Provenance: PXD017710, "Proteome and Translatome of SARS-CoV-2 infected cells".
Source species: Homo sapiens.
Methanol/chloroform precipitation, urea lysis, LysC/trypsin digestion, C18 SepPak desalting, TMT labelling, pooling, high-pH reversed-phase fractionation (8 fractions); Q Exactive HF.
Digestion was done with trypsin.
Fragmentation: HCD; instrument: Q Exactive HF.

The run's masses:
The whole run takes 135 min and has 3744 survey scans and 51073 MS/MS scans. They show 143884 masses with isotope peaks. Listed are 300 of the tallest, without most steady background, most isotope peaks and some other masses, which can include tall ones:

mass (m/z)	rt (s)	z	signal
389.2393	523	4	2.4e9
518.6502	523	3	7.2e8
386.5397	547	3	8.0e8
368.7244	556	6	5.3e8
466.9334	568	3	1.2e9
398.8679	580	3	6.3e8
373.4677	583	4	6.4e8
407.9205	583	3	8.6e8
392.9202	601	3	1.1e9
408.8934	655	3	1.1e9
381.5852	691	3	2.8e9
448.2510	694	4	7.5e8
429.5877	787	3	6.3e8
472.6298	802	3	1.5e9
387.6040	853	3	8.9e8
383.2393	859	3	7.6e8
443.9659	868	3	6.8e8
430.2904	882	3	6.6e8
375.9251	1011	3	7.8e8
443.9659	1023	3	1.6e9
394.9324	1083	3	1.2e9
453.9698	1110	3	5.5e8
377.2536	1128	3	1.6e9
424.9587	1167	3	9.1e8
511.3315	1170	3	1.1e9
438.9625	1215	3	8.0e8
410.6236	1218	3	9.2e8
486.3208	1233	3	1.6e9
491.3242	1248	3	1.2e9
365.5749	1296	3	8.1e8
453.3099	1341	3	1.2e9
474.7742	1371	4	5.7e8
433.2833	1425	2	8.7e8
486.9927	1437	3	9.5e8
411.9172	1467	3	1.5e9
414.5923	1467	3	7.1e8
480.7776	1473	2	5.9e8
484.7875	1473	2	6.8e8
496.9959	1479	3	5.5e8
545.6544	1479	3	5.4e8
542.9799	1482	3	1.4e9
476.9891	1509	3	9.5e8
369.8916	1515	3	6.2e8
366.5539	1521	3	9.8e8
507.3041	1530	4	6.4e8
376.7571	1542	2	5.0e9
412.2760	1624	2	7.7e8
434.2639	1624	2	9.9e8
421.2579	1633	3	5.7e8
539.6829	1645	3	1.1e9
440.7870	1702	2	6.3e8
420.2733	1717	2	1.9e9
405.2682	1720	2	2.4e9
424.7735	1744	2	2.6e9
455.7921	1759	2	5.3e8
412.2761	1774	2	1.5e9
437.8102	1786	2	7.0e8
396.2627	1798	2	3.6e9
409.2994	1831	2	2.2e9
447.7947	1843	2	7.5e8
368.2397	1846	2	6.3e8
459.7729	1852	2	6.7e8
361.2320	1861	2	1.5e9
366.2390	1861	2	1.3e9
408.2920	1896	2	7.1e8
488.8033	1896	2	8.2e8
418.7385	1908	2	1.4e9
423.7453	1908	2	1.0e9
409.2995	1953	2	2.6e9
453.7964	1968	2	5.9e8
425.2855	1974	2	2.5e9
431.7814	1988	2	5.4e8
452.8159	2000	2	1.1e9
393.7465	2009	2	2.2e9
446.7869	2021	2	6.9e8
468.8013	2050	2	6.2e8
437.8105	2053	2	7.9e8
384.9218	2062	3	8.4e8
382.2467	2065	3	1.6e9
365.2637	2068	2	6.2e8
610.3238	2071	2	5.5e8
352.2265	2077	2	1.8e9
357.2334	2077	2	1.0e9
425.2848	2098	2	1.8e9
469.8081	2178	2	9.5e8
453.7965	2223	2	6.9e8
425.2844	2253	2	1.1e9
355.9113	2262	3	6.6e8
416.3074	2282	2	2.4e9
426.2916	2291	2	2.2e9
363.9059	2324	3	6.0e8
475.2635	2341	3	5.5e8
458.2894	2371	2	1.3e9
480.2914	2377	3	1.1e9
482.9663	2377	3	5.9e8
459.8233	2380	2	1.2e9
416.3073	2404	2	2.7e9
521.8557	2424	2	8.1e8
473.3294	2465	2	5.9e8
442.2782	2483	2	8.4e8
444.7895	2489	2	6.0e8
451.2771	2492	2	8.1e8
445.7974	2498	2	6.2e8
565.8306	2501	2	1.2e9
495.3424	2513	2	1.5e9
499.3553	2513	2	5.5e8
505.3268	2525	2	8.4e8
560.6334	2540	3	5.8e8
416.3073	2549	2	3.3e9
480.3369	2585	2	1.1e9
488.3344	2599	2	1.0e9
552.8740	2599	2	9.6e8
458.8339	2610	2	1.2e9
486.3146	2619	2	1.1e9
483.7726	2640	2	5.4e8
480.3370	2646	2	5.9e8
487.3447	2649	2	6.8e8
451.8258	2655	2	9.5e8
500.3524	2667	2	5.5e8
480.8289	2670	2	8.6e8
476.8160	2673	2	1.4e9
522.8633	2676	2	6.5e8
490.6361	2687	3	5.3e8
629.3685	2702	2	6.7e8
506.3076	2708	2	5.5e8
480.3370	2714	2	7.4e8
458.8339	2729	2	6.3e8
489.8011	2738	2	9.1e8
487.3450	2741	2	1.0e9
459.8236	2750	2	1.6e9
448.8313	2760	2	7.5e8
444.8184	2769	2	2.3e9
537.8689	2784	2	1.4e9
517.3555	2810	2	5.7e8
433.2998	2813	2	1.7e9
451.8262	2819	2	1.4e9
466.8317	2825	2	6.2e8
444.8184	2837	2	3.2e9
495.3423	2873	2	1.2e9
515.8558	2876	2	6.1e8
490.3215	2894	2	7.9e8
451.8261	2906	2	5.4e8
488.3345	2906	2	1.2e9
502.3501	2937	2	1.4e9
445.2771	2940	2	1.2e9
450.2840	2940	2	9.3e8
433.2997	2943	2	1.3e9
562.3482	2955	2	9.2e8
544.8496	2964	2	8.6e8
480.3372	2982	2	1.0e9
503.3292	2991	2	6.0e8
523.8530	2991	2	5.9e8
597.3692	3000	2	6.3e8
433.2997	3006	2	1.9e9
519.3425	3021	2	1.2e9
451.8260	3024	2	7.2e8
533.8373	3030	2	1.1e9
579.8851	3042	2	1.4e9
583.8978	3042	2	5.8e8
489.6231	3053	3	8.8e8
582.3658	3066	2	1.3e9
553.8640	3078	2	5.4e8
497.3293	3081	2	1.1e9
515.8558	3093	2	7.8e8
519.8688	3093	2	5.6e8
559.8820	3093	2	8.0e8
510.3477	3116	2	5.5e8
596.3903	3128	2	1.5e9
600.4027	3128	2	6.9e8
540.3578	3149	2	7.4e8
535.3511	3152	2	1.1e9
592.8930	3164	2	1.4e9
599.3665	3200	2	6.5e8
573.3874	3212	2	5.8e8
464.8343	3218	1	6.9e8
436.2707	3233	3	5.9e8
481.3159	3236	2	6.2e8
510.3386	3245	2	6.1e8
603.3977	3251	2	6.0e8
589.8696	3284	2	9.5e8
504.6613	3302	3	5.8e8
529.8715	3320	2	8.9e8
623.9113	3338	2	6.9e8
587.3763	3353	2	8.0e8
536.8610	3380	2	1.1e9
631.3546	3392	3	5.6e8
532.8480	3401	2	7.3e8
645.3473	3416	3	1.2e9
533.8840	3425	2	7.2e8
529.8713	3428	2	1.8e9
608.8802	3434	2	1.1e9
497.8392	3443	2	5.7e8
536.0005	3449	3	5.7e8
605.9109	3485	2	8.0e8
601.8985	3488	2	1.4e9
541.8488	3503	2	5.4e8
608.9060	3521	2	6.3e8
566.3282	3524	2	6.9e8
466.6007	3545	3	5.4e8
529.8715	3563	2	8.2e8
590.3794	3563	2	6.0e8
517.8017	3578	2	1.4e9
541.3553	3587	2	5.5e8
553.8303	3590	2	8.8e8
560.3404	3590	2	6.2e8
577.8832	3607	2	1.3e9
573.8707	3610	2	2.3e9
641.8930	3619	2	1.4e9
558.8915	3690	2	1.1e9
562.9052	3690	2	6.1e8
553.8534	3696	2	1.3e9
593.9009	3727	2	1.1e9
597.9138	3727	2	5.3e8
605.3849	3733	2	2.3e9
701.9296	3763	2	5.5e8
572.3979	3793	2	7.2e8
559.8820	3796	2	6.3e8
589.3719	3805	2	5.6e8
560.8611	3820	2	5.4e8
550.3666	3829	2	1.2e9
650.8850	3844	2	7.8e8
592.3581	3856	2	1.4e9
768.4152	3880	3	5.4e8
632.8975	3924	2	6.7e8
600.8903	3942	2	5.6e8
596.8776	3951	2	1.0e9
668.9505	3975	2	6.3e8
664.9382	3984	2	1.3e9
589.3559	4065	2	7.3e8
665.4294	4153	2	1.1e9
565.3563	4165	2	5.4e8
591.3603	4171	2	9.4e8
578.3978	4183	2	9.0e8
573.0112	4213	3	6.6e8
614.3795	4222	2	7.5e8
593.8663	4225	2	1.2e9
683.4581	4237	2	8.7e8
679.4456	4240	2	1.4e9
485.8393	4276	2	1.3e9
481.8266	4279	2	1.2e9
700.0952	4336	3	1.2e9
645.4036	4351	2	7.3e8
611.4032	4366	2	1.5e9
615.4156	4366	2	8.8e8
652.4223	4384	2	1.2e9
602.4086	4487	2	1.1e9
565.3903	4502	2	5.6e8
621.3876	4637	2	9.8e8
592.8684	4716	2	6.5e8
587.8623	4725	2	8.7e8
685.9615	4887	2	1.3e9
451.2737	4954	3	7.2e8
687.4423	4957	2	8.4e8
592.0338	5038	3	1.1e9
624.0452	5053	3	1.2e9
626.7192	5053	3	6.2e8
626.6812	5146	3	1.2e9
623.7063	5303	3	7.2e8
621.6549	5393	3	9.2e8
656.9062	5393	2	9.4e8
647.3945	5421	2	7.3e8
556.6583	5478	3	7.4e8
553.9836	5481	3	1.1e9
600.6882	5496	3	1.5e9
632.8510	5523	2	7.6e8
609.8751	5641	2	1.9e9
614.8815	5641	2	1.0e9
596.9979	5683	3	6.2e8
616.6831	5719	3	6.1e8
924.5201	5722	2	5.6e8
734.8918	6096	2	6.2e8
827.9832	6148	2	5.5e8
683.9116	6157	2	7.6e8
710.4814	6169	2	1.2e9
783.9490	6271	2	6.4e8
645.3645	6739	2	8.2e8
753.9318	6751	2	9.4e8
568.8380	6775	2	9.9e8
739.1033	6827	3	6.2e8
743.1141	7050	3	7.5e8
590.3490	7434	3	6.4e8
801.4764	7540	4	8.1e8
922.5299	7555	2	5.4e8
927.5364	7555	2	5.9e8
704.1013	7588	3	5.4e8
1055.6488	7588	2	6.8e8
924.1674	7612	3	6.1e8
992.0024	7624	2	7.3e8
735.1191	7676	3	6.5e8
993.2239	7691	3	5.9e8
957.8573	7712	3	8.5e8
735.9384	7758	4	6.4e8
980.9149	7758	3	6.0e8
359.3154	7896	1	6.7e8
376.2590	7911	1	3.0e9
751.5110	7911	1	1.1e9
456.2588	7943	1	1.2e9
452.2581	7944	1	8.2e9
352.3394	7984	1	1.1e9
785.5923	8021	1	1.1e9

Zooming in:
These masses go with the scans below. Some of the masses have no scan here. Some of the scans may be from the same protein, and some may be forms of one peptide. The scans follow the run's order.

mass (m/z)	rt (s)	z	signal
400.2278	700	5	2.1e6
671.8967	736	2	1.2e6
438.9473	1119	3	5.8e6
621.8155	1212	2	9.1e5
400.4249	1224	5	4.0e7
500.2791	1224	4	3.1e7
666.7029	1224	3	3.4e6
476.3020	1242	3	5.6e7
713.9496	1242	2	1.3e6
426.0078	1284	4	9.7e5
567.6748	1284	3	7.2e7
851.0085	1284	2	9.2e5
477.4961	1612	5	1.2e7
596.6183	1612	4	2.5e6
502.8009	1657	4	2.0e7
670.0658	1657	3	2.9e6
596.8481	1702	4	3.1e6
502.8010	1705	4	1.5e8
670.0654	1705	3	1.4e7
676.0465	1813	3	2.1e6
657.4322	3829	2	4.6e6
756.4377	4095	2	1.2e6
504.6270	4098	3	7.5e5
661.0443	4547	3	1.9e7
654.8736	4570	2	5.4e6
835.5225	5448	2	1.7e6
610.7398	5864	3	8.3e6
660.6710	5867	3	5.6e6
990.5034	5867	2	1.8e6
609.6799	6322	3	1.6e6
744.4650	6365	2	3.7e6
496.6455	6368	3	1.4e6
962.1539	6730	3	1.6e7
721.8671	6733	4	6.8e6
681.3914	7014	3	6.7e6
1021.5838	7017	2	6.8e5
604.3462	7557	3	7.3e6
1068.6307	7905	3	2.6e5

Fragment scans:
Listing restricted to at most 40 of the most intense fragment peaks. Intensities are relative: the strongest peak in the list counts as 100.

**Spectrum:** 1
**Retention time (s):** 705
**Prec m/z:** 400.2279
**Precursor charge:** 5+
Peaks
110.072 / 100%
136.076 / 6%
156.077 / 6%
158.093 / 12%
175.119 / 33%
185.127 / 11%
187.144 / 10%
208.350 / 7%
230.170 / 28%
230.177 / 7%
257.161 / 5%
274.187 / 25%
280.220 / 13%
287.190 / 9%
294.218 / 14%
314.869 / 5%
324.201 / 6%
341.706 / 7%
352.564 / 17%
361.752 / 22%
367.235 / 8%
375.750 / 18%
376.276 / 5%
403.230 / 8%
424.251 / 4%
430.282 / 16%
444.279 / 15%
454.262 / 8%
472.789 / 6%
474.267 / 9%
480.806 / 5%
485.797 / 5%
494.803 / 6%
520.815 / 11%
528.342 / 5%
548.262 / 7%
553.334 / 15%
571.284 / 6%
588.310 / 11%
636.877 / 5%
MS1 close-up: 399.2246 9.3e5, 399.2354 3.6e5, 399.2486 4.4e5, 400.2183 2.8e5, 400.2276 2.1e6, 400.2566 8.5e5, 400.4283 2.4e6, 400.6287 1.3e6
Top hit: [TMT6plex]-K[TMT6plex]YHTINGHNAEVR [confident, 99%]
Assigned peaks:
- H immonium, 110.072
- Y immonium, 136.076
- y1-NH3, 158.093
- y1, 175.119
- whole tag, 230.170
- y2-NH3, 257.161
- y2, 274.187
- b1²⁺, 294.218
- b2-NH3²⁺, 367.235
- b2²⁺, 375.750
- y3, 403.230
- b3²⁺, 444.279
- y4, 474.267
- b4-H2O²⁺, 485.797
- b4²⁺, 494.803
- y5-NH3, 571.284
- y5, 588.310
- b7²⁺, 636.877

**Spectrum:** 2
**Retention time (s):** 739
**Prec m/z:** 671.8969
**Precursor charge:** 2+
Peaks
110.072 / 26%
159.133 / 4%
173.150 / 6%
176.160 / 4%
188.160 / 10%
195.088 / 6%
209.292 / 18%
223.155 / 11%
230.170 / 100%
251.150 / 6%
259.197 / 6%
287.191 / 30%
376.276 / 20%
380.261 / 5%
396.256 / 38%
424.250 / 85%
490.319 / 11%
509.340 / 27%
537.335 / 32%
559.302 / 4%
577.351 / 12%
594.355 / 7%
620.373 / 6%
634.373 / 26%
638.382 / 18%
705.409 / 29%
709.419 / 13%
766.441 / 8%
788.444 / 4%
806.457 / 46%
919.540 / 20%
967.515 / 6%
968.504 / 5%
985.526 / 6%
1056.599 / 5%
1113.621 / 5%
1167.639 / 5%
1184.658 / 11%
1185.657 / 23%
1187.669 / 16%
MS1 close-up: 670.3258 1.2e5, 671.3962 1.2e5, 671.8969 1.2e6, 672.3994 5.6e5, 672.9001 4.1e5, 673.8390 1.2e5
Top hit: [TMT6plex]-GHITAGSNK[TMT6plex] [confident, 99%]
Assigned peaks:
- H immonium, 110.072
- internal-HI-CO, 223.155
- whole tag, 230.170
- internal-HI, 251.150
- a1, 259.197
- b1, 287.191
- y1, 376.276
- a2, 396.256
- b2, 424.250
- y2, 490.319
- a3, 509.340
- b3, 537.335
- y3, 577.351
- b4-H2O, 620.373
- y4, 634.373
- b4, 638.382
- y5, 705.409
- b5, 709.419
- b6, 766.441
- y6-H2O, 788.444
- y6, 806.457
- y7, 919.540
- b8, 967.515
- y8, 1056.599

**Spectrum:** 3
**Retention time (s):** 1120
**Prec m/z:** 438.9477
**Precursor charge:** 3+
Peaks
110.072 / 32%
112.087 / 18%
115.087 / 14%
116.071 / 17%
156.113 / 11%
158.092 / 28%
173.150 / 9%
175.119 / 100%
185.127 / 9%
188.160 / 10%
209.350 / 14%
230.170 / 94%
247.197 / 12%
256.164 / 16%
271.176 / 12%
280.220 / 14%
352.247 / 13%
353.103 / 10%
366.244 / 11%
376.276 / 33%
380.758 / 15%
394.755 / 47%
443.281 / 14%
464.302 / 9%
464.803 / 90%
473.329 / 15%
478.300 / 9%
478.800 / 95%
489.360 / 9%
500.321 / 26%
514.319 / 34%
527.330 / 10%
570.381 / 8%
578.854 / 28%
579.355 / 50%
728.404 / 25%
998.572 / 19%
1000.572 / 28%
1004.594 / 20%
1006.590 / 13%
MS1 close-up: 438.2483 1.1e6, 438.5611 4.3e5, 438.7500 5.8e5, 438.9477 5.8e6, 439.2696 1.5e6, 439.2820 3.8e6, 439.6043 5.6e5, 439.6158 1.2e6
Top hit: [TMT6plex]-K[TMT6plex]GSGPAALR [confident, 99%]
Assigned peaks:
- R-NH3 immonium, 112.087
- y1-NH3, 158.092
- y1, 175.119
- whole tag, 230.170
- internal-AAL, 256.164
- y2-NH3, 271.176
- b3²⁺, 366.244
- b4²⁺, 394.755
- b5²⁺, 443.281
- b6²⁺, 478.800
- b7²⁺, 514.319
- y5, 527.330
- y8, 728.404

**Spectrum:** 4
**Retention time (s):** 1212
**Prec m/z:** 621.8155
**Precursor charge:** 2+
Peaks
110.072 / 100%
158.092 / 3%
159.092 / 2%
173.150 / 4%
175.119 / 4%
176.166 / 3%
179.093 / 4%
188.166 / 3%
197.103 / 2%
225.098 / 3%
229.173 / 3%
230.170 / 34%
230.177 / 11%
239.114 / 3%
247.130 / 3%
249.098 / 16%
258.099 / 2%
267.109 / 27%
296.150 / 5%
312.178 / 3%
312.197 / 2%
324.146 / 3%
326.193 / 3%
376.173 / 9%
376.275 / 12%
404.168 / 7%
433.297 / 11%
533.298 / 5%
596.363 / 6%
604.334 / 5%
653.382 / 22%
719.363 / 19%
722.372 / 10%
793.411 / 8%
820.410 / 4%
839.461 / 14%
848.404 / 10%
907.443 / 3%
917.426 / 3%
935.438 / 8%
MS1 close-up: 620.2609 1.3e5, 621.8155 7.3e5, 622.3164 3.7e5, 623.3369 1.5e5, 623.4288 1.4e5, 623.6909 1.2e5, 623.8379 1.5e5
Top hit: [Acetyl]-SHHWGYGK[TMT6plex] [confident, 99%]
Assigned peaks:
- H immonium, 110.072
- W immonium, 159.092
- whole tag, 230.170
- a2, 239.114
- b2-H2O, 249.098
- b2, 267.109
- internal-HW-CO, 296.150
- internal-HW, 324.146
- a3, 376.173
- y1, 376.275
- b3, 404.168
- y2, 433.297
- y3, 596.363
- y4, 653.382
- y5, 839.461

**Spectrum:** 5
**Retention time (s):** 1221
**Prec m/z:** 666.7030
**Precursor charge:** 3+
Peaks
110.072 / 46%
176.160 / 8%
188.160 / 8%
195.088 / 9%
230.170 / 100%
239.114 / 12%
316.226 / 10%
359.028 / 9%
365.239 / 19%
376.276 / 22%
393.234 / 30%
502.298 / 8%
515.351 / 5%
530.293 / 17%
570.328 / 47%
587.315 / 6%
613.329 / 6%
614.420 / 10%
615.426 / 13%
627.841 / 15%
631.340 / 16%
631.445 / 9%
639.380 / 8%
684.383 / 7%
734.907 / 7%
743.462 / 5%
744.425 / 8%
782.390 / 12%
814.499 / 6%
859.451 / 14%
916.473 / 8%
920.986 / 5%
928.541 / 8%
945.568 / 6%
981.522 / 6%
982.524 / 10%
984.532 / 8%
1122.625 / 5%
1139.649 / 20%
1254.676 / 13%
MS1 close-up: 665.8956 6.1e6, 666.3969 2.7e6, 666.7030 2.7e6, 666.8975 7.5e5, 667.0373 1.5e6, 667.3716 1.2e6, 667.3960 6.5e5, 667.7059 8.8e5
Top hit: [TMT6plex]-YHTIN[Deamidated]GHNAEVRK[TMT6plex] [confident, 99%]
Assigned peaks:
- H immonium, 110.072
- internal-GH, 195.088
- whole tag, 230.170
- internal-HT, 239.114
- y3²⁺, 316.226
- a1, 365.239
- y1, 376.276
- b1, 393.234
- a2, 502.298
- y2-NH3, 515.351
- b2, 530.293
- y8²⁺, 570.328
- b3-H2O, 613.329
- y3-NH3, 614.420
- y9²⁺, 627.841
- b3, 631.340
- y3, 631.445
- y10²⁺, 684.383
- y11²⁺, 734.907
- y4-NH3, 743.462
- b4, 744.425
- y5-NH3, 814.499
- b5, 859.451
- b6, 916.473
- y6-NH3, 928.541
- y6, 945.568
- y8-NH3, 1122.625
- y8, 1139.649
- y9, 1254.676

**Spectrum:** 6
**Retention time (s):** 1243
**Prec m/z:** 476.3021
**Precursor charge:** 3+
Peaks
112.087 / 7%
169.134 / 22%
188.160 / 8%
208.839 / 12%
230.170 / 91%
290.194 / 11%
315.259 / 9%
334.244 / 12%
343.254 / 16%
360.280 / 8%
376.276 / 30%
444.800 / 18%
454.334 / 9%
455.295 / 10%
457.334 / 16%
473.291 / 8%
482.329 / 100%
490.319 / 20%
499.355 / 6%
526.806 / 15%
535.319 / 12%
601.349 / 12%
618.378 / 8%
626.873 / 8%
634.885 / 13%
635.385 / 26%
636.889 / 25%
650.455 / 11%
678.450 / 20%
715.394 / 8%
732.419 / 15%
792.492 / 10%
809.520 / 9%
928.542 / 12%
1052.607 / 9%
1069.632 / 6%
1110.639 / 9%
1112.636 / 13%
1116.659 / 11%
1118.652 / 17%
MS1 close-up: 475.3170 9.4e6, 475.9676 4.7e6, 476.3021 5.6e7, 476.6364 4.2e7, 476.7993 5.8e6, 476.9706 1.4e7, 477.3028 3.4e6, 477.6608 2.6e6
Top hit: [TMT6plex]-LRPVNQNK[TMT6plex] [confident, 99%]
Assigned peaks:
- R-NH3 immonium, 112.087
- whole tag, 230.170
- b3-NH3²⁺, 290.194
- a1, 315.259
- b1, 343.254
- y1, 376.276
- y2-NH3, 473.291
- b2-NH3, 482.329
- y2, 490.319
- b2, 499.355
- y3-NH3, 601.349
- y3, 618.378
- b4-NH3, 678.450
- y4-NH3, 715.394
- y4, 732.419
- b5-NH3, 792.492
- b5, 809.520
- y6, 928.542

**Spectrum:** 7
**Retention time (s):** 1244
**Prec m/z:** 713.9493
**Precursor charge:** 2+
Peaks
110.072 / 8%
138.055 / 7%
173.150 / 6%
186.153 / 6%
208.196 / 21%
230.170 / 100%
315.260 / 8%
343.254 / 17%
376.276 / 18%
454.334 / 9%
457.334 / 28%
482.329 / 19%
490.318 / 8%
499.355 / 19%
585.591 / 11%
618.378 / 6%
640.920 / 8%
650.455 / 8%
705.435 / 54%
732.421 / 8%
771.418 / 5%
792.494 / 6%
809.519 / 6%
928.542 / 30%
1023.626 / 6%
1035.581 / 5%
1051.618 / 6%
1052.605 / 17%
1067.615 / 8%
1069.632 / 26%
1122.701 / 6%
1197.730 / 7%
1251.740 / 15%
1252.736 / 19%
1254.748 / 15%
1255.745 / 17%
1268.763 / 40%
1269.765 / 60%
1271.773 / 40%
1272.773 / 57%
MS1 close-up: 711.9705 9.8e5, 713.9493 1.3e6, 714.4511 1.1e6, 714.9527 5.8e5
Same neutral mass as scan 6, in a different charge state and at about the same time. Shared peaks include scan 6's b1, b2, b5, y1, y2, y3, y4 and y6.
Top hit: [TMT6plex]-LRPVNQNK[TMT6plex] [confident, 99%]
Assigned peaks:
- whole tag, 230.170
- a1, 315.260
- b1, 343.254
- y1, 376.276
- b2-NH3, 482.329
- y2, 490.318
- b2, 499.355
- y3, 618.378
- p-NH3²⁺, 705.435
- y4, 732.421
- b5-NH3, 792.494
- b5, 809.519
- y6, 928.542
- a7, 1023.626
- b7, 1051.618
- y7-NH3, 1067.615

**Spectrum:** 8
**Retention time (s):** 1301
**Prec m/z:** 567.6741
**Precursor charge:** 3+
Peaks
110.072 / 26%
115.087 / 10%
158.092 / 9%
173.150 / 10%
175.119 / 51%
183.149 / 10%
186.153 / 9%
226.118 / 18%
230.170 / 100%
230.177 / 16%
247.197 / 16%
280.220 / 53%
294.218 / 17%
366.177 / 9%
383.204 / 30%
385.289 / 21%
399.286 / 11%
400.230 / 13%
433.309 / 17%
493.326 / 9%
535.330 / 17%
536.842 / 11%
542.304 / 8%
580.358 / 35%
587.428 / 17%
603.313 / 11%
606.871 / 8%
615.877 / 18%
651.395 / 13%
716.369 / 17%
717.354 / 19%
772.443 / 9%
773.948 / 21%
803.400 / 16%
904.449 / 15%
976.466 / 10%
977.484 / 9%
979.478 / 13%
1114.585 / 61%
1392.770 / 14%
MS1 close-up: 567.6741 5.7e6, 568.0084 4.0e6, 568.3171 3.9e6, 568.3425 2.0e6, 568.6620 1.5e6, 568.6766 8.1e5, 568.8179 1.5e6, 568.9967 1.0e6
Top hit: [TMT6plex]-K[TMT6plex]PLTSSSAAPQR [confident, 99%]
Assigned peaks:
- y1-NH3, 158.092
- y1, 175.119
- internal-PQ, 226.118
- whole tag, 230.170
- b1²⁺, 294.218
- y3-NH3, 383.204
- b3²⁺, 399.286
- y3, 400.230
- b5²⁺, 493.326
- b6²⁺, 536.842
- y5, 542.304
- b7²⁺, 580.358
- b1, 587.428
- b8-H2O²⁺, 606.871
- b8²⁺, 615.877
- b9²⁺, 651.395
- y7, 716.369
- y8, 803.400
- y9, 904.449
- y11, 1114.585

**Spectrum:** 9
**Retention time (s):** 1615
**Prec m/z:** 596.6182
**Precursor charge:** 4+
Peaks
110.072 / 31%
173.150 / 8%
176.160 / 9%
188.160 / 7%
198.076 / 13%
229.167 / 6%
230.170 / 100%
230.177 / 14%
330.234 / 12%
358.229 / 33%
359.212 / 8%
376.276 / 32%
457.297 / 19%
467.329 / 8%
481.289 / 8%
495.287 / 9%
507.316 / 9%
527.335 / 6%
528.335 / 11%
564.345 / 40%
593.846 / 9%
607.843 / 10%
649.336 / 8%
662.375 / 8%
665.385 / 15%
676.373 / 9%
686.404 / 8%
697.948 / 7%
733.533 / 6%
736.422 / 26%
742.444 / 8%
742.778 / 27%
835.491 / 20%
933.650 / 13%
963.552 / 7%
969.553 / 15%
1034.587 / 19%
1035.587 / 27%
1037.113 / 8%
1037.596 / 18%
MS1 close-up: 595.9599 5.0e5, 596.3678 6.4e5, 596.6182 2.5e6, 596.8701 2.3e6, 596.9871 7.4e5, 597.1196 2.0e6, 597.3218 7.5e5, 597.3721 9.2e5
Top hit: [TMT6plex]-EESGK[TMT6plex]PGAHVTVK[TMT6plex]K[TMT6plex] [confident, 99%]
Assigned peaks:
- H immonium, 110.072
- whole tag, 230.170
- b1, 359.212
- y1, 376.276
- y4²⁺, 467.329
- b5²⁺, 495.287
- b8²⁺, 607.843
- b9²⁺, 676.373
- y9²⁺, 697.948
- y2, 733.533
- y4, 933.650

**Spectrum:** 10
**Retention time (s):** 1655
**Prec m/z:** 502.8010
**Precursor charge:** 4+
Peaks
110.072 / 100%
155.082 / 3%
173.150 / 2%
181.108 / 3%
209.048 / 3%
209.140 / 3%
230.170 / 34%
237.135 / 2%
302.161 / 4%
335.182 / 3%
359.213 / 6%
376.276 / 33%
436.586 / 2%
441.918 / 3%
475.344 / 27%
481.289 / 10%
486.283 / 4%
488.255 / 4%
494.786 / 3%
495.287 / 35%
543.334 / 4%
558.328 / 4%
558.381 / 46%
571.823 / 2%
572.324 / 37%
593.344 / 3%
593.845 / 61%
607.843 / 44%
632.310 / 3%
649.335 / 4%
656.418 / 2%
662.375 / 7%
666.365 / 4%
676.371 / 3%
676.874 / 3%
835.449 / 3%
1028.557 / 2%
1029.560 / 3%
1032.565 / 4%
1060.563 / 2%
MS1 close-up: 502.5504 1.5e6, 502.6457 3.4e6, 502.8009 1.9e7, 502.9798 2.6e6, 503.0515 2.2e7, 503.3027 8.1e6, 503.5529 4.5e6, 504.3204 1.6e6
Relative to scan 9, the neutral mass is about 375.27 Da lighter. The peaks in common include scan 9's b1, b5²⁺, b8²⁺, b9²⁺ and y1. Shifted by that mass: scan 9's y4 to 558.381 (y3 here).
Top hit: [TMT6plex]-EESGK[TMT6plex]PGAHVT[Dehydrated]VK[TMT6plex] [fairly confident, 90%]
Assigned peaks:
- H immonium, 110.072
- internal-PG, 155.082
- internal-HV-CO, 209.140
- whole tag, 230.170
- internal-HV, 237.135
- b1, 359.213
- y1, 376.276
- y2, 475.344
- b5-H2O²⁺, 486.283
- b2, 488.255
- b5²⁺, 495.287
- y3, 558.381
- b7²⁺, 572.324
- b8²⁺, 607.843
- b4, 632.310
- b9²⁺, 676.371
- b9²⁺ M+1, 676.874

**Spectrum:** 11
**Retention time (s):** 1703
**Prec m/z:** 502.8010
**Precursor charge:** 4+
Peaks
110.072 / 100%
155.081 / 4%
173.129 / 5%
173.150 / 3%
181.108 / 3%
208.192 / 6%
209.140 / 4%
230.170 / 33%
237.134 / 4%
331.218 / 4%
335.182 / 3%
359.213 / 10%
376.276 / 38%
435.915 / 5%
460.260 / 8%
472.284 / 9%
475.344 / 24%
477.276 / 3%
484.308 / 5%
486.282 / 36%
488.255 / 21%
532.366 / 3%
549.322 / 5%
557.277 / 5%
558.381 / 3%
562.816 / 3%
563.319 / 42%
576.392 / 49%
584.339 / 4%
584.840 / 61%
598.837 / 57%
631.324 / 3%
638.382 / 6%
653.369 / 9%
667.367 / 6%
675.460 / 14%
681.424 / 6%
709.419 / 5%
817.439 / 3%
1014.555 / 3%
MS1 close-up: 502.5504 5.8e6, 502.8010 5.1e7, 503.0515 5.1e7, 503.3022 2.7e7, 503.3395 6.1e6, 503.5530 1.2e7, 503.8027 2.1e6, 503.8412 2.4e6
The same precursor as scan 10. A modification may sit on another residue here, which would move the fragments between the two sites. The peaks in common include scan 10's b1, b2, y1 and y2.
Top hit: [TMT6plex]-EES[Dehydrated]GK[TMT6plex]PGAHVTVK[TMT6plex] [fairly confident, 90%]
Assigned peaks:
- H immonium, 110.072
- internal-PG, 155.081
- internal-HV-CO, 209.140
- whole tag, 230.170
- internal-HV, 237.134
- a1, 331.218
- b1, 359.213
- y1, 376.276
- a2, 460.260
- y2, 475.344
- b5-H2O²⁺, 477.276
- internal-S[Dehydrated]GK[TMT6plex], 484.308
- b5²⁺, 486.282
- b2, 488.255
- b3, 557.277
- y3-H2O, 558.381
- b7²⁺, 563.319
- y3, 576.392
- b8²⁺, 598.837
- b9²⁺, 667.367
- y4, 675.460

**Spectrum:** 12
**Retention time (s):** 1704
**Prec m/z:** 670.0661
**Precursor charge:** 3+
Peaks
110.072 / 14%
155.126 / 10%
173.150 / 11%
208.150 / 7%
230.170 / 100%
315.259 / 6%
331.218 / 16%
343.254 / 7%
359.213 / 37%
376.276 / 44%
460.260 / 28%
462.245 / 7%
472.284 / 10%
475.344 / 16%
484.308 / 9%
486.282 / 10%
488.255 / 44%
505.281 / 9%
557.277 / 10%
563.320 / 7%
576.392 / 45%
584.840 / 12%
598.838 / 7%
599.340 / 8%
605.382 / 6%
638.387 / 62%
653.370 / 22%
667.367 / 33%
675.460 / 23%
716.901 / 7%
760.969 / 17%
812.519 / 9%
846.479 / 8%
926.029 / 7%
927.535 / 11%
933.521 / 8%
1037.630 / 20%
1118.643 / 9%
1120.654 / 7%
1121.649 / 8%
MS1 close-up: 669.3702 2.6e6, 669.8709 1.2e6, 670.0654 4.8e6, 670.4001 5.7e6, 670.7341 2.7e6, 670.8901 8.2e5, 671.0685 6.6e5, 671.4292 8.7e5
Same neutral mass as scan 10, in a different charge state. A modification may sit on another residue here, which would move the fragments between the two sites. The peaks in common include that scan's b1, b2, y1 and y2.
Top hit: [TMT6plex]-EES[Dehydrated]GK[TMT6plex]PGAHVTVK[TMT6plex] [fairly confident, 90%]
Assigned peaks:
- H immonium, 110.072
- whole tag, 230.170
- a1, 331.218
- b1, 359.213
- y1, 376.276
- a2, 460.260
- internal-PGAHV, 462.245
- y2, 475.344
- internal-S[Dehydrated]GK[TMT6plex], 484.308
- b5²⁺, 486.282
- b2, 488.255
- b3, 557.277
- b7²⁺, 563.320
- y3, 576.392
- b8²⁺, 598.838
- b8²⁺ M+1, 599.340
- b9²⁺, 667.367
- y4, 675.460
- b10²⁺, 716.901
- y11²⁺, 760.969
- y5, 812.519
- y8, 1037.630

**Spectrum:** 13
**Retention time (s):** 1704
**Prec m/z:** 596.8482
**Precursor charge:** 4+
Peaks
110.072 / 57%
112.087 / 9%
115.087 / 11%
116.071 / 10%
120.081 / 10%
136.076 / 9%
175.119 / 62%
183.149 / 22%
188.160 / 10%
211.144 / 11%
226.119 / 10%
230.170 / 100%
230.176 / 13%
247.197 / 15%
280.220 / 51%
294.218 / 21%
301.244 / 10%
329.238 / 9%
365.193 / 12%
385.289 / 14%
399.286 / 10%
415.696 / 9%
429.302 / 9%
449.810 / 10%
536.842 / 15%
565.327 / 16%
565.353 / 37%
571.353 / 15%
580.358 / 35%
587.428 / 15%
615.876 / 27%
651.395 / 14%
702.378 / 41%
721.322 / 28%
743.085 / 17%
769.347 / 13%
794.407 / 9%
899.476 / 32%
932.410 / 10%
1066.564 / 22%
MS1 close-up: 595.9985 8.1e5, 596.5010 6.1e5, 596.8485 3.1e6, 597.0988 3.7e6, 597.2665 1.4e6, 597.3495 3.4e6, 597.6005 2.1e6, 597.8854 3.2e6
Relative to scan 8, the neutral mass is about 683.36 Da heavier. The peaks in common include that scan's b1, b1²⁺, b3²⁺, b6²⁺, b7²⁺, b8²⁺, b9²⁺ and y1.
Top hit: [TMT6plex]-K[TMT6plex]PLTSSSAAPQRPISTQ[Deamidated]R [fairly confident, 95%]
Assigned peaks:
- R-NH3 immonium, 112.087
- y1, 175.119
- whole tag, 230.170
- b1²⁺, 294.218
- b3²⁺, 399.286
- b4²⁺, 449.810
- b6²⁺, 536.842
- b7-H2O²⁺, 571.353
- b7²⁺, 580.358
- b1, 587.428
- b8²⁺, 615.876
- b9²⁺, 651.395
- y6, 702.378
- y15²⁺, 794.407
- y17²⁺, 899.476
- y9-NH3, 1066.564

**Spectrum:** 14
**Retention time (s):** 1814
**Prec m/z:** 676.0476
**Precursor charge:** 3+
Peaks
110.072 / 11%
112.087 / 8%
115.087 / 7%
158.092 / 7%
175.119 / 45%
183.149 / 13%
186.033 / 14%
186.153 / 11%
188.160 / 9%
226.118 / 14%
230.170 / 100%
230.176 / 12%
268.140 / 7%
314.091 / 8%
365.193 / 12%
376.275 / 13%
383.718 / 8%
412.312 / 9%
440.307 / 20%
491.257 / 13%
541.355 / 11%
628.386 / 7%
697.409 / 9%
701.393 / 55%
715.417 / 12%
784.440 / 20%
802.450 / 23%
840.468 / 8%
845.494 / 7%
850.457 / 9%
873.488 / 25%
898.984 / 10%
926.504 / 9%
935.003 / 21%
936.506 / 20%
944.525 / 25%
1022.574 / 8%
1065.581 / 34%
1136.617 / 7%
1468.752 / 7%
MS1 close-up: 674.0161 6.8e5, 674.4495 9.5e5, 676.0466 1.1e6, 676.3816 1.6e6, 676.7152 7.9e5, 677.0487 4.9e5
Top hit: [TMT6plex]-PLTSSSAAPQRPISTQR [confident, 99%]
Assigned peaks:
- R-NH3 immonium, 112.087
- y1-NH3, 158.092
- y1, 175.119
- internal-PQ, 226.118
- whole tag, 230.170
- a2, 412.312
- b2, 440.307
- y4, 491.257
- b3, 541.355
- b4, 628.386
- b5-H2O, 697.409
- y6, 701.393
- b5, 715.417
- b6-H2O, 784.440
- b6, 802.450
- y7-NH3, 840.468
- a7, 845.494
- y16²⁺, 850.457
- b7, 873.488
- b16²⁺, 926.504
- b8, 944.525
- y9-NH3, 1065.581
- y10-NH3, 1136.617
- y14-NH3, 1468.752

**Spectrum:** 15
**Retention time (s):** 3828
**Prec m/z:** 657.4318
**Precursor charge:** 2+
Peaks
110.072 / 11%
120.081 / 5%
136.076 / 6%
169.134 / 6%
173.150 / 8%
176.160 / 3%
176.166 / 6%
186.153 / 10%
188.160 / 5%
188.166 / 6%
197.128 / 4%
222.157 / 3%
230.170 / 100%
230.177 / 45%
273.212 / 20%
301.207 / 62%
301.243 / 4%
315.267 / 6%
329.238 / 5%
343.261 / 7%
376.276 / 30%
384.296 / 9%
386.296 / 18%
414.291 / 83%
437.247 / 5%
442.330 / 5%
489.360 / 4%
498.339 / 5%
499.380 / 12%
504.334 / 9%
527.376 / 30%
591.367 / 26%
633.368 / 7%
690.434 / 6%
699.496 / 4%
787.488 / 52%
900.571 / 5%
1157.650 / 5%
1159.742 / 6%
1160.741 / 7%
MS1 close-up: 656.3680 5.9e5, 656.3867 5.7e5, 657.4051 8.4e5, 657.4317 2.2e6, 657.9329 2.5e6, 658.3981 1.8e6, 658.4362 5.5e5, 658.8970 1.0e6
Top hit: [TMT6plex]-ALIPVSQK[TMT6plex] [confident, 99%]
Assigned peaks:
- internal-PV-CO, 169.134
- internal-PV, 197.128
- whole tag, 230.170
- a1, 273.212
- b1, 301.207
- y1, 376.276
- a2, 386.296
- b2, 414.291
- a3, 499.380
- y2, 504.334
- b3, 527.376
- y3, 591.367
- y4, 690.434
- y5, 787.488
- y6, 900.571

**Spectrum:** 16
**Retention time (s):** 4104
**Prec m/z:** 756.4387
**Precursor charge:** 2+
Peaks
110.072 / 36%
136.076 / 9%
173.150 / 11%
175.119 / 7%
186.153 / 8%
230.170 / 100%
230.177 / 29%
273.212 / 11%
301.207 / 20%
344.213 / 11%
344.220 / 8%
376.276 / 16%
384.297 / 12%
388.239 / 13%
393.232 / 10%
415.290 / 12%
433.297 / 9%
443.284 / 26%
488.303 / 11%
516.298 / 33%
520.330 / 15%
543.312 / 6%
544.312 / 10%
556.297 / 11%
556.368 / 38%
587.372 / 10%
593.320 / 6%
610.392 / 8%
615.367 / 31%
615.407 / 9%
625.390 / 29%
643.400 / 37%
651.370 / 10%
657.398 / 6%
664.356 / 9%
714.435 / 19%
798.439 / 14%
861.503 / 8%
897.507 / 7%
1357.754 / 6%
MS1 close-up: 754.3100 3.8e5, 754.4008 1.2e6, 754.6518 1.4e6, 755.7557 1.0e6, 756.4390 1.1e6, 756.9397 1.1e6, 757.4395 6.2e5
Top hit: [TMT6plex]-ASQVVFMSGK[TMT6plex] [confident, 99%]
Assigned peaks:
- whole tag, 230.170
- a1, 273.212
- b1, 301.207
- y1, 376.276
- b2, 388.239
- y2, 433.297
- a3, 488.303
- b3, 516.298
- y3, 520.330
- a4, 587.372
- b4, 615.367
- y4, 651.370
- b5, 714.435
- y5, 798.439
- b6, 861.503
- y6, 897.507

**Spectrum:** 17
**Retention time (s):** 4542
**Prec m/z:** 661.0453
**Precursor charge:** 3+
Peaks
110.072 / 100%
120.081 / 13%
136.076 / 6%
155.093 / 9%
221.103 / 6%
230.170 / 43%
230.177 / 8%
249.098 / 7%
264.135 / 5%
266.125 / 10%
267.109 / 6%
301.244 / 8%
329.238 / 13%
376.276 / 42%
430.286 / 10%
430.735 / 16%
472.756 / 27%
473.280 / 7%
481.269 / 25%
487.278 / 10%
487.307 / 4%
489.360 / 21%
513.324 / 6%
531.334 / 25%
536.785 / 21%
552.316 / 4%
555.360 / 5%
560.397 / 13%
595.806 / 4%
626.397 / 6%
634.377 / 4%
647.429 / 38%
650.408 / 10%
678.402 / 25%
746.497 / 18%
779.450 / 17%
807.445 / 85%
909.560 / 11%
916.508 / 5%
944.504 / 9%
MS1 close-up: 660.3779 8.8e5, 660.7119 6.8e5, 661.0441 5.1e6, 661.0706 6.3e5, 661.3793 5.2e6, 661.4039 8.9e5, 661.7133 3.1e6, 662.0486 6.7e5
Top hit: [TMT6plex]-VTTFEHQYVSAIK[TMT6plex] [confident, 99%]
Assigned peaks:
- H immonium, 110.072
- F immonium, 120.081
- Y immonium, 136.076
- whole tag, 230.170
- internal-EH-H2O, 249.098
- internal-HQ, 266.125
- internal-EH, 267.109
- a1, 301.244
- b1, 329.238
- y1, 376.276
- b2, 430.286
- b6²⁺, 472.756
- y2, 489.360
- b3-H2O, 513.324
- b3, 531.334
- b7²⁺, 536.785
- y3, 560.397
- y4, 647.429
- a4, 650.408
- b4, 678.402
- y5, 746.497
- a5, 779.450
- b5, 807.445
- y6, 909.560
- a6, 916.508
- b6, 944.504

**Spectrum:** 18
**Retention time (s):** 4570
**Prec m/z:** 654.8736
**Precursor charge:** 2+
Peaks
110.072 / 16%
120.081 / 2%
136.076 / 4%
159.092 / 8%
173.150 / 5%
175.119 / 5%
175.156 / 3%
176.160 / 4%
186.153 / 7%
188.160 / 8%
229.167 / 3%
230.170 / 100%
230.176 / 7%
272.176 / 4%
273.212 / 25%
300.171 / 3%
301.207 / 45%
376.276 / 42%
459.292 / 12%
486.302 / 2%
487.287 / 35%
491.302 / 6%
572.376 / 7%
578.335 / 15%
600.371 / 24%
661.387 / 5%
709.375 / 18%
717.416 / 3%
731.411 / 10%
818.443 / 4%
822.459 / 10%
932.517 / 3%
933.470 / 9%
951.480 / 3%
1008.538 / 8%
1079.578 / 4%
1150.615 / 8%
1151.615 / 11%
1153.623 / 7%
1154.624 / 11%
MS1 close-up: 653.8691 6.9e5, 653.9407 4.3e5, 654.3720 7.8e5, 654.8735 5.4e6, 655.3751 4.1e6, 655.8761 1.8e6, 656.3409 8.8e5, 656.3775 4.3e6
Top hit: [TMT6plex]-AWLMSDK[TMT6plex] [confident, 99%]
Assigned peaks:
- W immonium, 159.092
- whole tag, 230.170
- internal-WL-CO, 272.176
- a1, 273.212
- internal-WL, 300.171
- b1, 301.207
- y1, 376.276
- a2, 459.292
- b2, 487.287
- y2, 491.302
- a3, 572.376
- y3, 578.335
- b3, 600.371
- y4, 709.375
- b4, 731.411
- b5, 818.443
- y5, 822.459
- b6, 933.470
- y6, 1008.538

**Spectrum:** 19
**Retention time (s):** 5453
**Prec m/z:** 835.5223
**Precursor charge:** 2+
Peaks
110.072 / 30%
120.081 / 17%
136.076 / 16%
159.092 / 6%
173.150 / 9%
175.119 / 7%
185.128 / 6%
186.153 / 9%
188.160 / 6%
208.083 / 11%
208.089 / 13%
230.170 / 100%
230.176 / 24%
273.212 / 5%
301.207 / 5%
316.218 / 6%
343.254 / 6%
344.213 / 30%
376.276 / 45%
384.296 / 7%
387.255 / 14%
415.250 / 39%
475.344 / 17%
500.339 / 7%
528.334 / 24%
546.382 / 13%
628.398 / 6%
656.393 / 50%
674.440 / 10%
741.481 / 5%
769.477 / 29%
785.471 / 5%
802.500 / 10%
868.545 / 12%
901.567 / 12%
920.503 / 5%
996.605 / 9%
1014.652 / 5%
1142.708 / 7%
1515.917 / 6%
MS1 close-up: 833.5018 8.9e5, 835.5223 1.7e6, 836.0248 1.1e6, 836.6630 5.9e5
Top hit: [TMT6plex]-NAIQIVQQAVK[TMT6plex] [confident, 99%]
Assigned peaks:
- internal-AI, 185.128
- whole tag, 230.170
- a1, 316.218
- b1, 344.213
- y1, 376.276
- a2, 387.255
- b2, 415.250
- y2, 475.344
- a3, 500.339
- b3, 528.334
- y3, 546.382
- y9²⁺, 628.398
- b4, 656.393
- y4, 674.440
- a5, 741.481
- b5, 769.477
- y5-NH3, 785.471
- y5, 802.500
- b6, 868.545
- y6, 901.567
- b7, 996.605
- y7, 1014.652
- y8, 1142.708

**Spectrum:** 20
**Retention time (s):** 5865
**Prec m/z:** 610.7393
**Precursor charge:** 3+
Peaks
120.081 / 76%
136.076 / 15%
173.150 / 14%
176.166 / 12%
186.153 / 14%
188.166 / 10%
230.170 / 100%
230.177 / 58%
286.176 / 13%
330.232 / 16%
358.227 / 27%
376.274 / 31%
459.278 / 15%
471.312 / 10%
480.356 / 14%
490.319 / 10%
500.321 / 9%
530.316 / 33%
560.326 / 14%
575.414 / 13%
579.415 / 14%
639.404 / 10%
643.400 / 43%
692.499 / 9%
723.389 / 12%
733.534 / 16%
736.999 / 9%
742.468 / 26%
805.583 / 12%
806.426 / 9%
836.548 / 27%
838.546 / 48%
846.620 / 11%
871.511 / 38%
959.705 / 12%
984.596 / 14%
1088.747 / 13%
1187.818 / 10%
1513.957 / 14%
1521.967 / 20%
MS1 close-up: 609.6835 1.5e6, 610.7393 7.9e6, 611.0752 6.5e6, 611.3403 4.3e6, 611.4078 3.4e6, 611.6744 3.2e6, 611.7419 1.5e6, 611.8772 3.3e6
Top hit: [TMT6plex]-QTPSK[TMT6plex]PK[TMT6plex]K[TMT6plex] [tentative, 60%]
Assigned peaks:
- whole tag, 230.170
- a1, 330.232
- b1, 358.227
- y1, 376.274
- b2, 459.278
- y2, 733.534
- y7²⁺, 736.999

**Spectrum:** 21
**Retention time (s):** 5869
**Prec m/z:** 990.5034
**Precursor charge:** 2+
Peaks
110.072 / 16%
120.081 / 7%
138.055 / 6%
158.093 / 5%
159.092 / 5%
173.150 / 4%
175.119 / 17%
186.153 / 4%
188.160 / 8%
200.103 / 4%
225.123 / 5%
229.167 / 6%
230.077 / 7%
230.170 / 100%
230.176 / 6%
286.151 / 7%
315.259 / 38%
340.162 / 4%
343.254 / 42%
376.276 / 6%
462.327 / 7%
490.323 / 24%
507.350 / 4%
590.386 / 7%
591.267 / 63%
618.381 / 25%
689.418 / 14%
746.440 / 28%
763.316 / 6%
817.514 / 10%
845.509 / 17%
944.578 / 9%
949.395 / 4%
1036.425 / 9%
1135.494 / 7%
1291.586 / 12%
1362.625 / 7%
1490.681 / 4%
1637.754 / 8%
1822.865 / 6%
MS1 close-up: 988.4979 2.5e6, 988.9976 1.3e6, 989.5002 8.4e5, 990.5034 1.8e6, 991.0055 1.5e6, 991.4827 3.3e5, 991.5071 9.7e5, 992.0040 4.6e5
Top hit: [TMT6plex]-IFQAGVVSWGDGC[Carbamidomethyl]AQR [confident, 99%]
Assigned peaks:
- F immonium, 120.081
- y1-NH3, 158.093
- W immonium, 159.092
- y1, 175.119
- internal-QA, 200.103
- internal-GDG, 230.077
- whole tag, 230.170
- y2-NH3, 286.151
- a1, 315.259
- b1, 343.254
- a2, 462.327
- b2, 490.323
- a3, 590.386
- y5, 591.267
- b3, 618.381
- b4, 689.418
- b5, 746.440
- y7, 763.316
- a6, 817.514
- b6, 845.509
- b7, 944.578
- y8, 949.395
- y9, 1036.425
- y10, 1135.494
- y12, 1291.586
- y13, 1362.625
- y14, 1490.681
- y15, 1637.754

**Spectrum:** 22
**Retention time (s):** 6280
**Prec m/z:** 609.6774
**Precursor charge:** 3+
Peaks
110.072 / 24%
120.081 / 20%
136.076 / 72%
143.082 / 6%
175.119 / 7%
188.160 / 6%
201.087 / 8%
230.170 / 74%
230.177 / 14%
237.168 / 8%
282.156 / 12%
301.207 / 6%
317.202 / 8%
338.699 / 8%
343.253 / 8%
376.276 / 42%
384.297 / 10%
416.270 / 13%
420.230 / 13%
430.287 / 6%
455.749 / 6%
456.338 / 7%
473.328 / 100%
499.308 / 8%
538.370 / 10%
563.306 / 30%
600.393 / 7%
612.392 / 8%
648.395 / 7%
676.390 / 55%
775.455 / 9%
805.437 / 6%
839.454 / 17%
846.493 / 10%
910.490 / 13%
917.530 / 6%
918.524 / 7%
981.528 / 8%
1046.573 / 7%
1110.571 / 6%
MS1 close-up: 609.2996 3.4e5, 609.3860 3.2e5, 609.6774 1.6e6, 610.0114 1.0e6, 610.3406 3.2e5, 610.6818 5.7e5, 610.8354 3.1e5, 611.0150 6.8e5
Top hit: [TMT6plex]-SVM[Oxidation]LYAAEMIPK[TMT6plex] [confident, 99%]
Assigned peaks:
- Y immonium, 136.076
- internal-AA, 143.082
- internal-AE, 201.087
- whole tag, 230.170
- y2²⁺, 237.168
- b1, 317.202
- y1, 376.276
- b2, 416.270
- y2, 473.328
- b3-CH4SO, 499.308
- b3, 563.306
- b4-CH4SO, 612.392
- a4, 648.395
- b4, 676.390
- b5-CH4SO, 775.455
- b5, 839.454
- y5, 846.493
- b6, 910.490
- y6, 917.530
- b7, 981.528
- b8-CH4SO, 1046.573
- b8, 1110.571

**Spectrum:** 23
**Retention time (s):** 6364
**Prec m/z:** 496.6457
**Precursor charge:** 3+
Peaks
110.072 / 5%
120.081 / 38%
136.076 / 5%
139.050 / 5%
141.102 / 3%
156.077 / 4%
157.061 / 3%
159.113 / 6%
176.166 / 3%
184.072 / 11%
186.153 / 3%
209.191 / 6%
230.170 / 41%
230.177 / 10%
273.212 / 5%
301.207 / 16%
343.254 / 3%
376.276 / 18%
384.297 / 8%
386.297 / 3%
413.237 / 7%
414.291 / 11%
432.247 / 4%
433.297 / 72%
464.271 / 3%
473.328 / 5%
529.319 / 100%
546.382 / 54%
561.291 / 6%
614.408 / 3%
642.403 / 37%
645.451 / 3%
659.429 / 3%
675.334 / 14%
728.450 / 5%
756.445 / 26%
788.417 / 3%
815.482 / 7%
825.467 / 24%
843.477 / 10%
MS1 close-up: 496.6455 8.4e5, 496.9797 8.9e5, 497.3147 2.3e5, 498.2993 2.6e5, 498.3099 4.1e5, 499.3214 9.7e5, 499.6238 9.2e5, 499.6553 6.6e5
Top hit: [TMT6plex]-ALDLNSVLGK[TMT6plex] [confident, 99%]
Assigned peaks:
- whole tag, 230.170
- a1, 273.212
- b1, 301.207
- y1, 376.276
- a2, 386.297
- b2, 414.291
- y2, 433.297
- b3, 529.319
- y3, 546.382
- a4, 614.408
- b4, 642.403
- y4, 645.451
- a5, 728.450
- b5, 756.445
- a6, 815.482
- b6-H2O, 825.467
- b6, 843.477

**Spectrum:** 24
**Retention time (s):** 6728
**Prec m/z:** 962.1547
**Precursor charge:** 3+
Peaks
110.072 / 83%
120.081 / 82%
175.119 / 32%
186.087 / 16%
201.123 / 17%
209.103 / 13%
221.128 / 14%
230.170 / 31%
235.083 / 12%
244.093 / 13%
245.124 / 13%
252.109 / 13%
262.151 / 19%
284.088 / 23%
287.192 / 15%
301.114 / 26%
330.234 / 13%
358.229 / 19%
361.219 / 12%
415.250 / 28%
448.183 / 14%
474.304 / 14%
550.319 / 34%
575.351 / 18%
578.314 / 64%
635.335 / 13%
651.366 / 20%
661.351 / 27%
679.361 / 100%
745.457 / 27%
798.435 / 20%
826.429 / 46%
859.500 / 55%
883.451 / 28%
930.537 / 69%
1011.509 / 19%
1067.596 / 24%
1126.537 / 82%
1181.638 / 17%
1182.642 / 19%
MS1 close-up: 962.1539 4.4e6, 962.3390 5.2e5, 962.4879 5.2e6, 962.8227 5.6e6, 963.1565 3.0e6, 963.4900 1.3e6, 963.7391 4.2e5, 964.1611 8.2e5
Top hit: [TMT6plex]-GAGYTFGQDISETFNHANGLTLVSR [confident, 99%]
Assigned peaks:
- H immonium, 110.072
- F immonium, 120.081
- y1, 175.119
- internal-GQ, 186.087
- internal-IS, 201.123
- internal-HA, 209.103
- whole tag, 230.170
- internal-QD, 244.093
- y2-NH3, 245.124
- internal-NH, 252.109
- y2, 262.151
- b1, 287.192
- internal-GQD, 301.114
- a2, 330.234
- b2, 358.229
- y3, 361.219
- b3, 415.250
- internal-FGQD, 448.183
- y4, 474.304
- a4, 550.319
- y5, 575.351
- b4, 578.314
- a5, 651.366
- b5-H2O, 661.351
- b5, 679.361
- y7, 745.457
- a6, 798.435
- b6, 826.429
- y8, 859.500
- b7, 883.451
- y9, 930.537
- b8, 1011.509
- y10, 1067.596
- b9, 1126.537
- y11, 1181.638
- y11 M+1, 1182.642

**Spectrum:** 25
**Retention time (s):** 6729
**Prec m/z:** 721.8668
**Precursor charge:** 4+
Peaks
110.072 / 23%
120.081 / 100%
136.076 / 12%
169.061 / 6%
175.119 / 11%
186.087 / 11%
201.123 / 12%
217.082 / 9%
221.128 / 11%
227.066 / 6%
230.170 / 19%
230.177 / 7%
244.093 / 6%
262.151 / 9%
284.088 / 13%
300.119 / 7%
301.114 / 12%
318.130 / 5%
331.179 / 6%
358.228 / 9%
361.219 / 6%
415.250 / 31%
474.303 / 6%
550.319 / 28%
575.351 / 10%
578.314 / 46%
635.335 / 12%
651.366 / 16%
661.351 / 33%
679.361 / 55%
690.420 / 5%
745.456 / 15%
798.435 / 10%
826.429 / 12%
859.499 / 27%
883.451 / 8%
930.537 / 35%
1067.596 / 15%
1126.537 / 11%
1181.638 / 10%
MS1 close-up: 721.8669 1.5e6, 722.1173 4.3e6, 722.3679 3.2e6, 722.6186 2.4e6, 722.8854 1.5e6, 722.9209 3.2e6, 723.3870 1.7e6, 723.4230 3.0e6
The same neutral mass as scan 24, at another charge and at about the same time. Recurring here: scan 24's y3, y4, y5, y7, y8, y9, y10 and y11.
Top hit: [TMT6plex]-GAGYTFGQDISETFNHANGLTLVSR [confident, 99%]
Assigned peaks:
- H immonium, 110.072
- F immonium, 120.081
- Y immonium, 136.076
- y1, 175.119
- internal-GQ, 186.087
- internal-IS, 201.123
- internal-SE, 217.082
- whole tag, 230.170
- internal-QD, 244.093
- y2, 262.151
- internal-SET-H2O, 300.119
- internal-GQD, 301.114
- internal-SET, 318.130
- b2, 358.228
- y3, 361.219
- b3, 415.250
- y4, 474.303
- a4, 550.319
- y5, 575.351
- b4, 578.314
- a5, 651.366
- b5-H2O, 661.351
- b5, 679.361
- y7, 745.456
- a6, 798.435
- b6, 826.429
- y8, 859.499
- b7, 883.451
- y9, 930.537
- y10, 1067.596
- b9, 1126.537
- y11, 1181.638

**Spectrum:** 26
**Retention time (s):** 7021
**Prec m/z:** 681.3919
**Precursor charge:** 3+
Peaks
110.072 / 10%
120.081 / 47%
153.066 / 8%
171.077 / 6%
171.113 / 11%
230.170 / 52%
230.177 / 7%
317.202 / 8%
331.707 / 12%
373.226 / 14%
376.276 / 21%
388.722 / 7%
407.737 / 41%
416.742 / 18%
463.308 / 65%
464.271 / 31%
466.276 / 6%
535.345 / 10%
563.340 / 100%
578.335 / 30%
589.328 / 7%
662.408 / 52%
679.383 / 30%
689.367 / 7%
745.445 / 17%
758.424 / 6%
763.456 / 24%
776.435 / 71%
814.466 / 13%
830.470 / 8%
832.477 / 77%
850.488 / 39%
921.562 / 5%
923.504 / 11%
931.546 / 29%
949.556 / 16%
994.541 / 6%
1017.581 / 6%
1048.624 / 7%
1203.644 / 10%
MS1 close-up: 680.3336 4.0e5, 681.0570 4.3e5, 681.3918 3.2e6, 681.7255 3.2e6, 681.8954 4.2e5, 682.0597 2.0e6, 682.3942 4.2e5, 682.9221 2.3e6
Top hit: [TMT6plex]-SFVVTSVVAFPTDSK[TMT6plex] [confident, 99%]
Assigned peaks:
- F immonium, 120.081
- internal-VA, 171.113
- whole tag, 230.170
- b1, 317.202
- y1, 376.276
- y5²⁺, 388.722
- y2, 463.308
- b2, 464.271
- a3, 535.345
- b3, 563.340
- y3, 578.335
- b4, 662.408
- y4, 679.383
- b5-H2O, 745.445
- y5-H2O, 758.424
- b5, 763.456
- y5, 776.435
- b6-H2O, 832.477
- b6, 850.488
- a7, 921.562
- y6, 923.504
- b7-H2O, 931.546
- b7, 949.556
- y7, 994.541
- b8, 1048.624

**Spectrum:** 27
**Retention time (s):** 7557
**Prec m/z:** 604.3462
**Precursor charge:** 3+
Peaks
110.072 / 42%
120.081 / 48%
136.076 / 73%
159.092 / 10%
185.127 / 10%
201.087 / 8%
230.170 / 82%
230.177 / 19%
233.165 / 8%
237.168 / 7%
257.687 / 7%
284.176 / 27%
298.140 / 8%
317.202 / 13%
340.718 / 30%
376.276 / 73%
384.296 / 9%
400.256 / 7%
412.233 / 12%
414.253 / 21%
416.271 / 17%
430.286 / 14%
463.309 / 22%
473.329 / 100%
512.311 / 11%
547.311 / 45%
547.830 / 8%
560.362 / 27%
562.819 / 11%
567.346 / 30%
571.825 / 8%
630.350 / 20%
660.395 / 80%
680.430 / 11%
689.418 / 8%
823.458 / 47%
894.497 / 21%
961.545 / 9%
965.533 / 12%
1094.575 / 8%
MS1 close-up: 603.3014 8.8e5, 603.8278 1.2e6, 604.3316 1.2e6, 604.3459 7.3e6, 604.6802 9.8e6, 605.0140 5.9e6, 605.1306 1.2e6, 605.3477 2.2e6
Compared with scan 22, this peptide measures about 15.99 Da lighter. Shared peaks include scan 22's b1, b2, y1, y2 and y2²⁺. Moved by the same mass: that scan's b3 to 547.311, b4 to 660.395, b5 to 823.458, b6 to 894.497, b7 to 965.533.
Top hit: [TMT6plex]-SVMLYAAEMIPK[TMT6plex] [confident, 99%]
Assigned peaks:
- Y immonium, 136.076
- internal-AE, 201.087
- whole tag, 230.170
- y2²⁺, 237.168
- b1, 317.202
- y1, 376.276
- b2, 416.271
- y2, 473.329
- b3, 547.311
- b4, 660.395
- b5, 823.458
- b6, 894.497
- b7, 965.533
- b8, 1094.575

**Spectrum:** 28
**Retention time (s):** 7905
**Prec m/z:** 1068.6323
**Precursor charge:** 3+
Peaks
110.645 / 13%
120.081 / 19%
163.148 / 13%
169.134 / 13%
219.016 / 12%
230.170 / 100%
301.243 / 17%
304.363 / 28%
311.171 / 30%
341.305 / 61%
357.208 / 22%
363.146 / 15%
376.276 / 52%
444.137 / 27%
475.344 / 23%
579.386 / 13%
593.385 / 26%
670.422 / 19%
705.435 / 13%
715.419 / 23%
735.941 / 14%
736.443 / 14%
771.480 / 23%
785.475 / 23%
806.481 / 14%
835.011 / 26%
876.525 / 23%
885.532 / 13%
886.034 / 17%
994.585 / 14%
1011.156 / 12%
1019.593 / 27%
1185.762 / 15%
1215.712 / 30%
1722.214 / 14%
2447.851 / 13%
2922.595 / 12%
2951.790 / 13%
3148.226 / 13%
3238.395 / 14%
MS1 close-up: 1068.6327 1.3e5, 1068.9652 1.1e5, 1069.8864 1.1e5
Top hit: no confident match

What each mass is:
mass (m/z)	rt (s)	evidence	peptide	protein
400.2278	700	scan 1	[TMT6plex]-K[TMT6plex]YHTINGHNAEVR	HNRNPA2B1
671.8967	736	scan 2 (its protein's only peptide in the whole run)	[TMT6plex]-GHITAGSNK[TMT6plex]	PTGR2 (rests on one peptide)
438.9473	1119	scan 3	[TMT6plex]-K[TMT6plex]GSGPAALR	MAN1A1
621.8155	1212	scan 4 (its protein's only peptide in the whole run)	[Acetyl]-SHHWGYGK[TMT6plex]	CA2 (rests on one peptide)
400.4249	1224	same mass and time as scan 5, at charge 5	[TMT6plex]-YHTIN[Deamidated]GHNAEVRK[TMT6plex]	HNRNPA2B1
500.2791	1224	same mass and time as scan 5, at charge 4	[TMT6plex]-YHTIN[Deamidated]GHNAEVRK[TMT6plex]	HNRNPA2B1
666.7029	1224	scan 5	[TMT6plex]-YHTIN[Deamidated]GHNAEVRK[TMT6plex]	HNRNPA2B1
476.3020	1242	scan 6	[TMT6plex]-LRPVNQNK[TMT6plex]	FXR1
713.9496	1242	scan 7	[TMT6plex]-LRPVNQNK[TMT6plex]	FXR1
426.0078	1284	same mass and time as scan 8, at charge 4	[TMT6plex]-K[TMT6plex]PLTSSSAAPQR	MAPRE1
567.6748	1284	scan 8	[TMT6plex]-K[TMT6plex]PLTSSSAAPQR	MAPRE1
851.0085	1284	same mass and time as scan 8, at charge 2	[TMT6plex]-K[TMT6plex]PLTSSSAAPQR	MAPRE1
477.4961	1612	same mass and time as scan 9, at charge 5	[TMT6plex]-EESGK[TMT6plex]PGAHVTVK[TMT6plex]K[TMT6plex]	HNRNPA2B1
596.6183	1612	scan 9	[TMT6plex]-EESGK[TMT6plex]PGAHVTVK[TMT6plex]K[TMT6plex]	HNRNPA2B1
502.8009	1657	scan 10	[TMT6plex]-EESGK[TMT6plex]PGAHVT[Dehydrated]VK[TMT6plex]	HNRNPA2B1
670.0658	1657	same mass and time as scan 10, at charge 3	[TMT6plex]-EESGK[TMT6plex]PGAHVT[Dehydrated]VK[TMT6plex]	HNRNPA2B1
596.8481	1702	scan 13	[TMT6plex]-K[TMT6plex]PLTSSSAAPQRPISTQ[Deamidated]R	MAPRE1
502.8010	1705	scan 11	[TMT6plex]-EES[Dehydrated]GK[TMT6plex]PGAHVTVK[TMT6plex]	HNRNPA2B1
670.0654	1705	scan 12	[TMT6plex]-EES[Dehydrated]GK[TMT6plex]PGAHVTVK[TMT6plex]	HNRNPA2B1
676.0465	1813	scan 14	[TMT6plex]-PLTSSSAAPQRPISTQR	MAPRE1
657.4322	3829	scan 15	[TMT6plex]-ALIPVSQK[TMT6plex]	DTL
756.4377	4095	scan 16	[TMT6plex]-ASQVVFMSGK[TMT6plex]	KIF14
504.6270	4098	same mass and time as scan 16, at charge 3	[TMT6plex]-ASQVVFMSGK[TMT6plex]	KIF14
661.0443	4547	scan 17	[TMT6plex]-VTTFEHQYVSAIK[TMT6plex]	GNA11
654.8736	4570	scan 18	[TMT6plex]-AWLMSDK[TMT6plex]	MAN1A1 (or a close relative)
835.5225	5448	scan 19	[TMT6plex]-NAIQIVQQAVK[TMT6plex]	KIF14
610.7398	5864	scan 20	[TMT6plex]-QTPSK[TMT6plex]PK[TMT6plex]K[TMT6plex] (uncertain)	DTL, if the peptide is right
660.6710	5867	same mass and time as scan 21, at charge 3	[TMT6plex]-IFQAGVVSWGDGC[Carbamidomethyl]AQR	ST14
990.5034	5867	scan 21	[TMT6plex]-IFQAGVVSWGDGC[Carbamidomethyl]AQR	ST14
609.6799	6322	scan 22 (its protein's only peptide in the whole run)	[TMT6plex]-SVM[Oxidation]LYAAEMIPK[TMT6plex]	SRP19 (rests on one peptide)
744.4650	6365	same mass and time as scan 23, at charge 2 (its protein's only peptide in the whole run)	[TMT6plex]-ALDLNSVLGK[TMT6plex]	AIMP2 (rests on one peptide)
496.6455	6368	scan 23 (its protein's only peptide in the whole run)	[TMT6plex]-ALDLNSVLGK[TMT6plex]	AIMP2 (rests on one peptide)
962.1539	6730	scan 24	[TMT6plex]-GAGYTFGQDISETFNHANGLTLVSR	PPP2CA (or a close relative)
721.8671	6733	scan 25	[TMT6plex]-GAGYTFGQDISETFNHANGLTLVSR	PPP2CA (or a close relative)
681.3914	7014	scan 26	[TMT6plex]-SFVVTSVVAFPTDSK[TMT6plex]	ST14
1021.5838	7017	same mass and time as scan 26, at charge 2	[TMT6plex]-SFVVTSVVAFPTDSK[TMT6plex]	ST14
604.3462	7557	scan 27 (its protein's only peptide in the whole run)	[TMT6plex]-SVMLYAAEMIPK[TMT6plex]	SRP19 (rests on one peptide)
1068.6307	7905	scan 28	unknown	-

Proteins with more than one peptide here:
- Scans 1, 5, 9, 10, 11 and 12: 4 peptides of Heterogeneous nuclear ribonucleoproteins A2/B1 (HNRNPA2B1, P22626). These scans cover residues 100-113 and 173-186 of its 353 residues.
- Scans 3 and 18: 2 peptides of Mannosyl-oligosaccharide 1,2-alpha-mannosidase IA (MAN1A1, P33908). These scans cover residues 29-37 and 422-428 of its 653 residues. 1 of the peptides could also come from a close relative.
- Scans 8, 13 and 14: 3 peptides of Microtubule-associated protein RP/EB family member 1 (MAPRE1, Q15691). These scans cover residues 151-168 of its 268 residues.
- Scans 16 and 19: 2 peptides of Kinesin-like protein KIF14 (KIF14, Q15058). These scans cover residues 377-386 and 1373-1383 of its 1648 residues.
- Scans 21 and 26: 2 peptides of Suppressor of tumorigenicity 14 protein (ST14, Q9Y5Y6). These scans cover residues 190-204 and 818-833 of its 855 residues.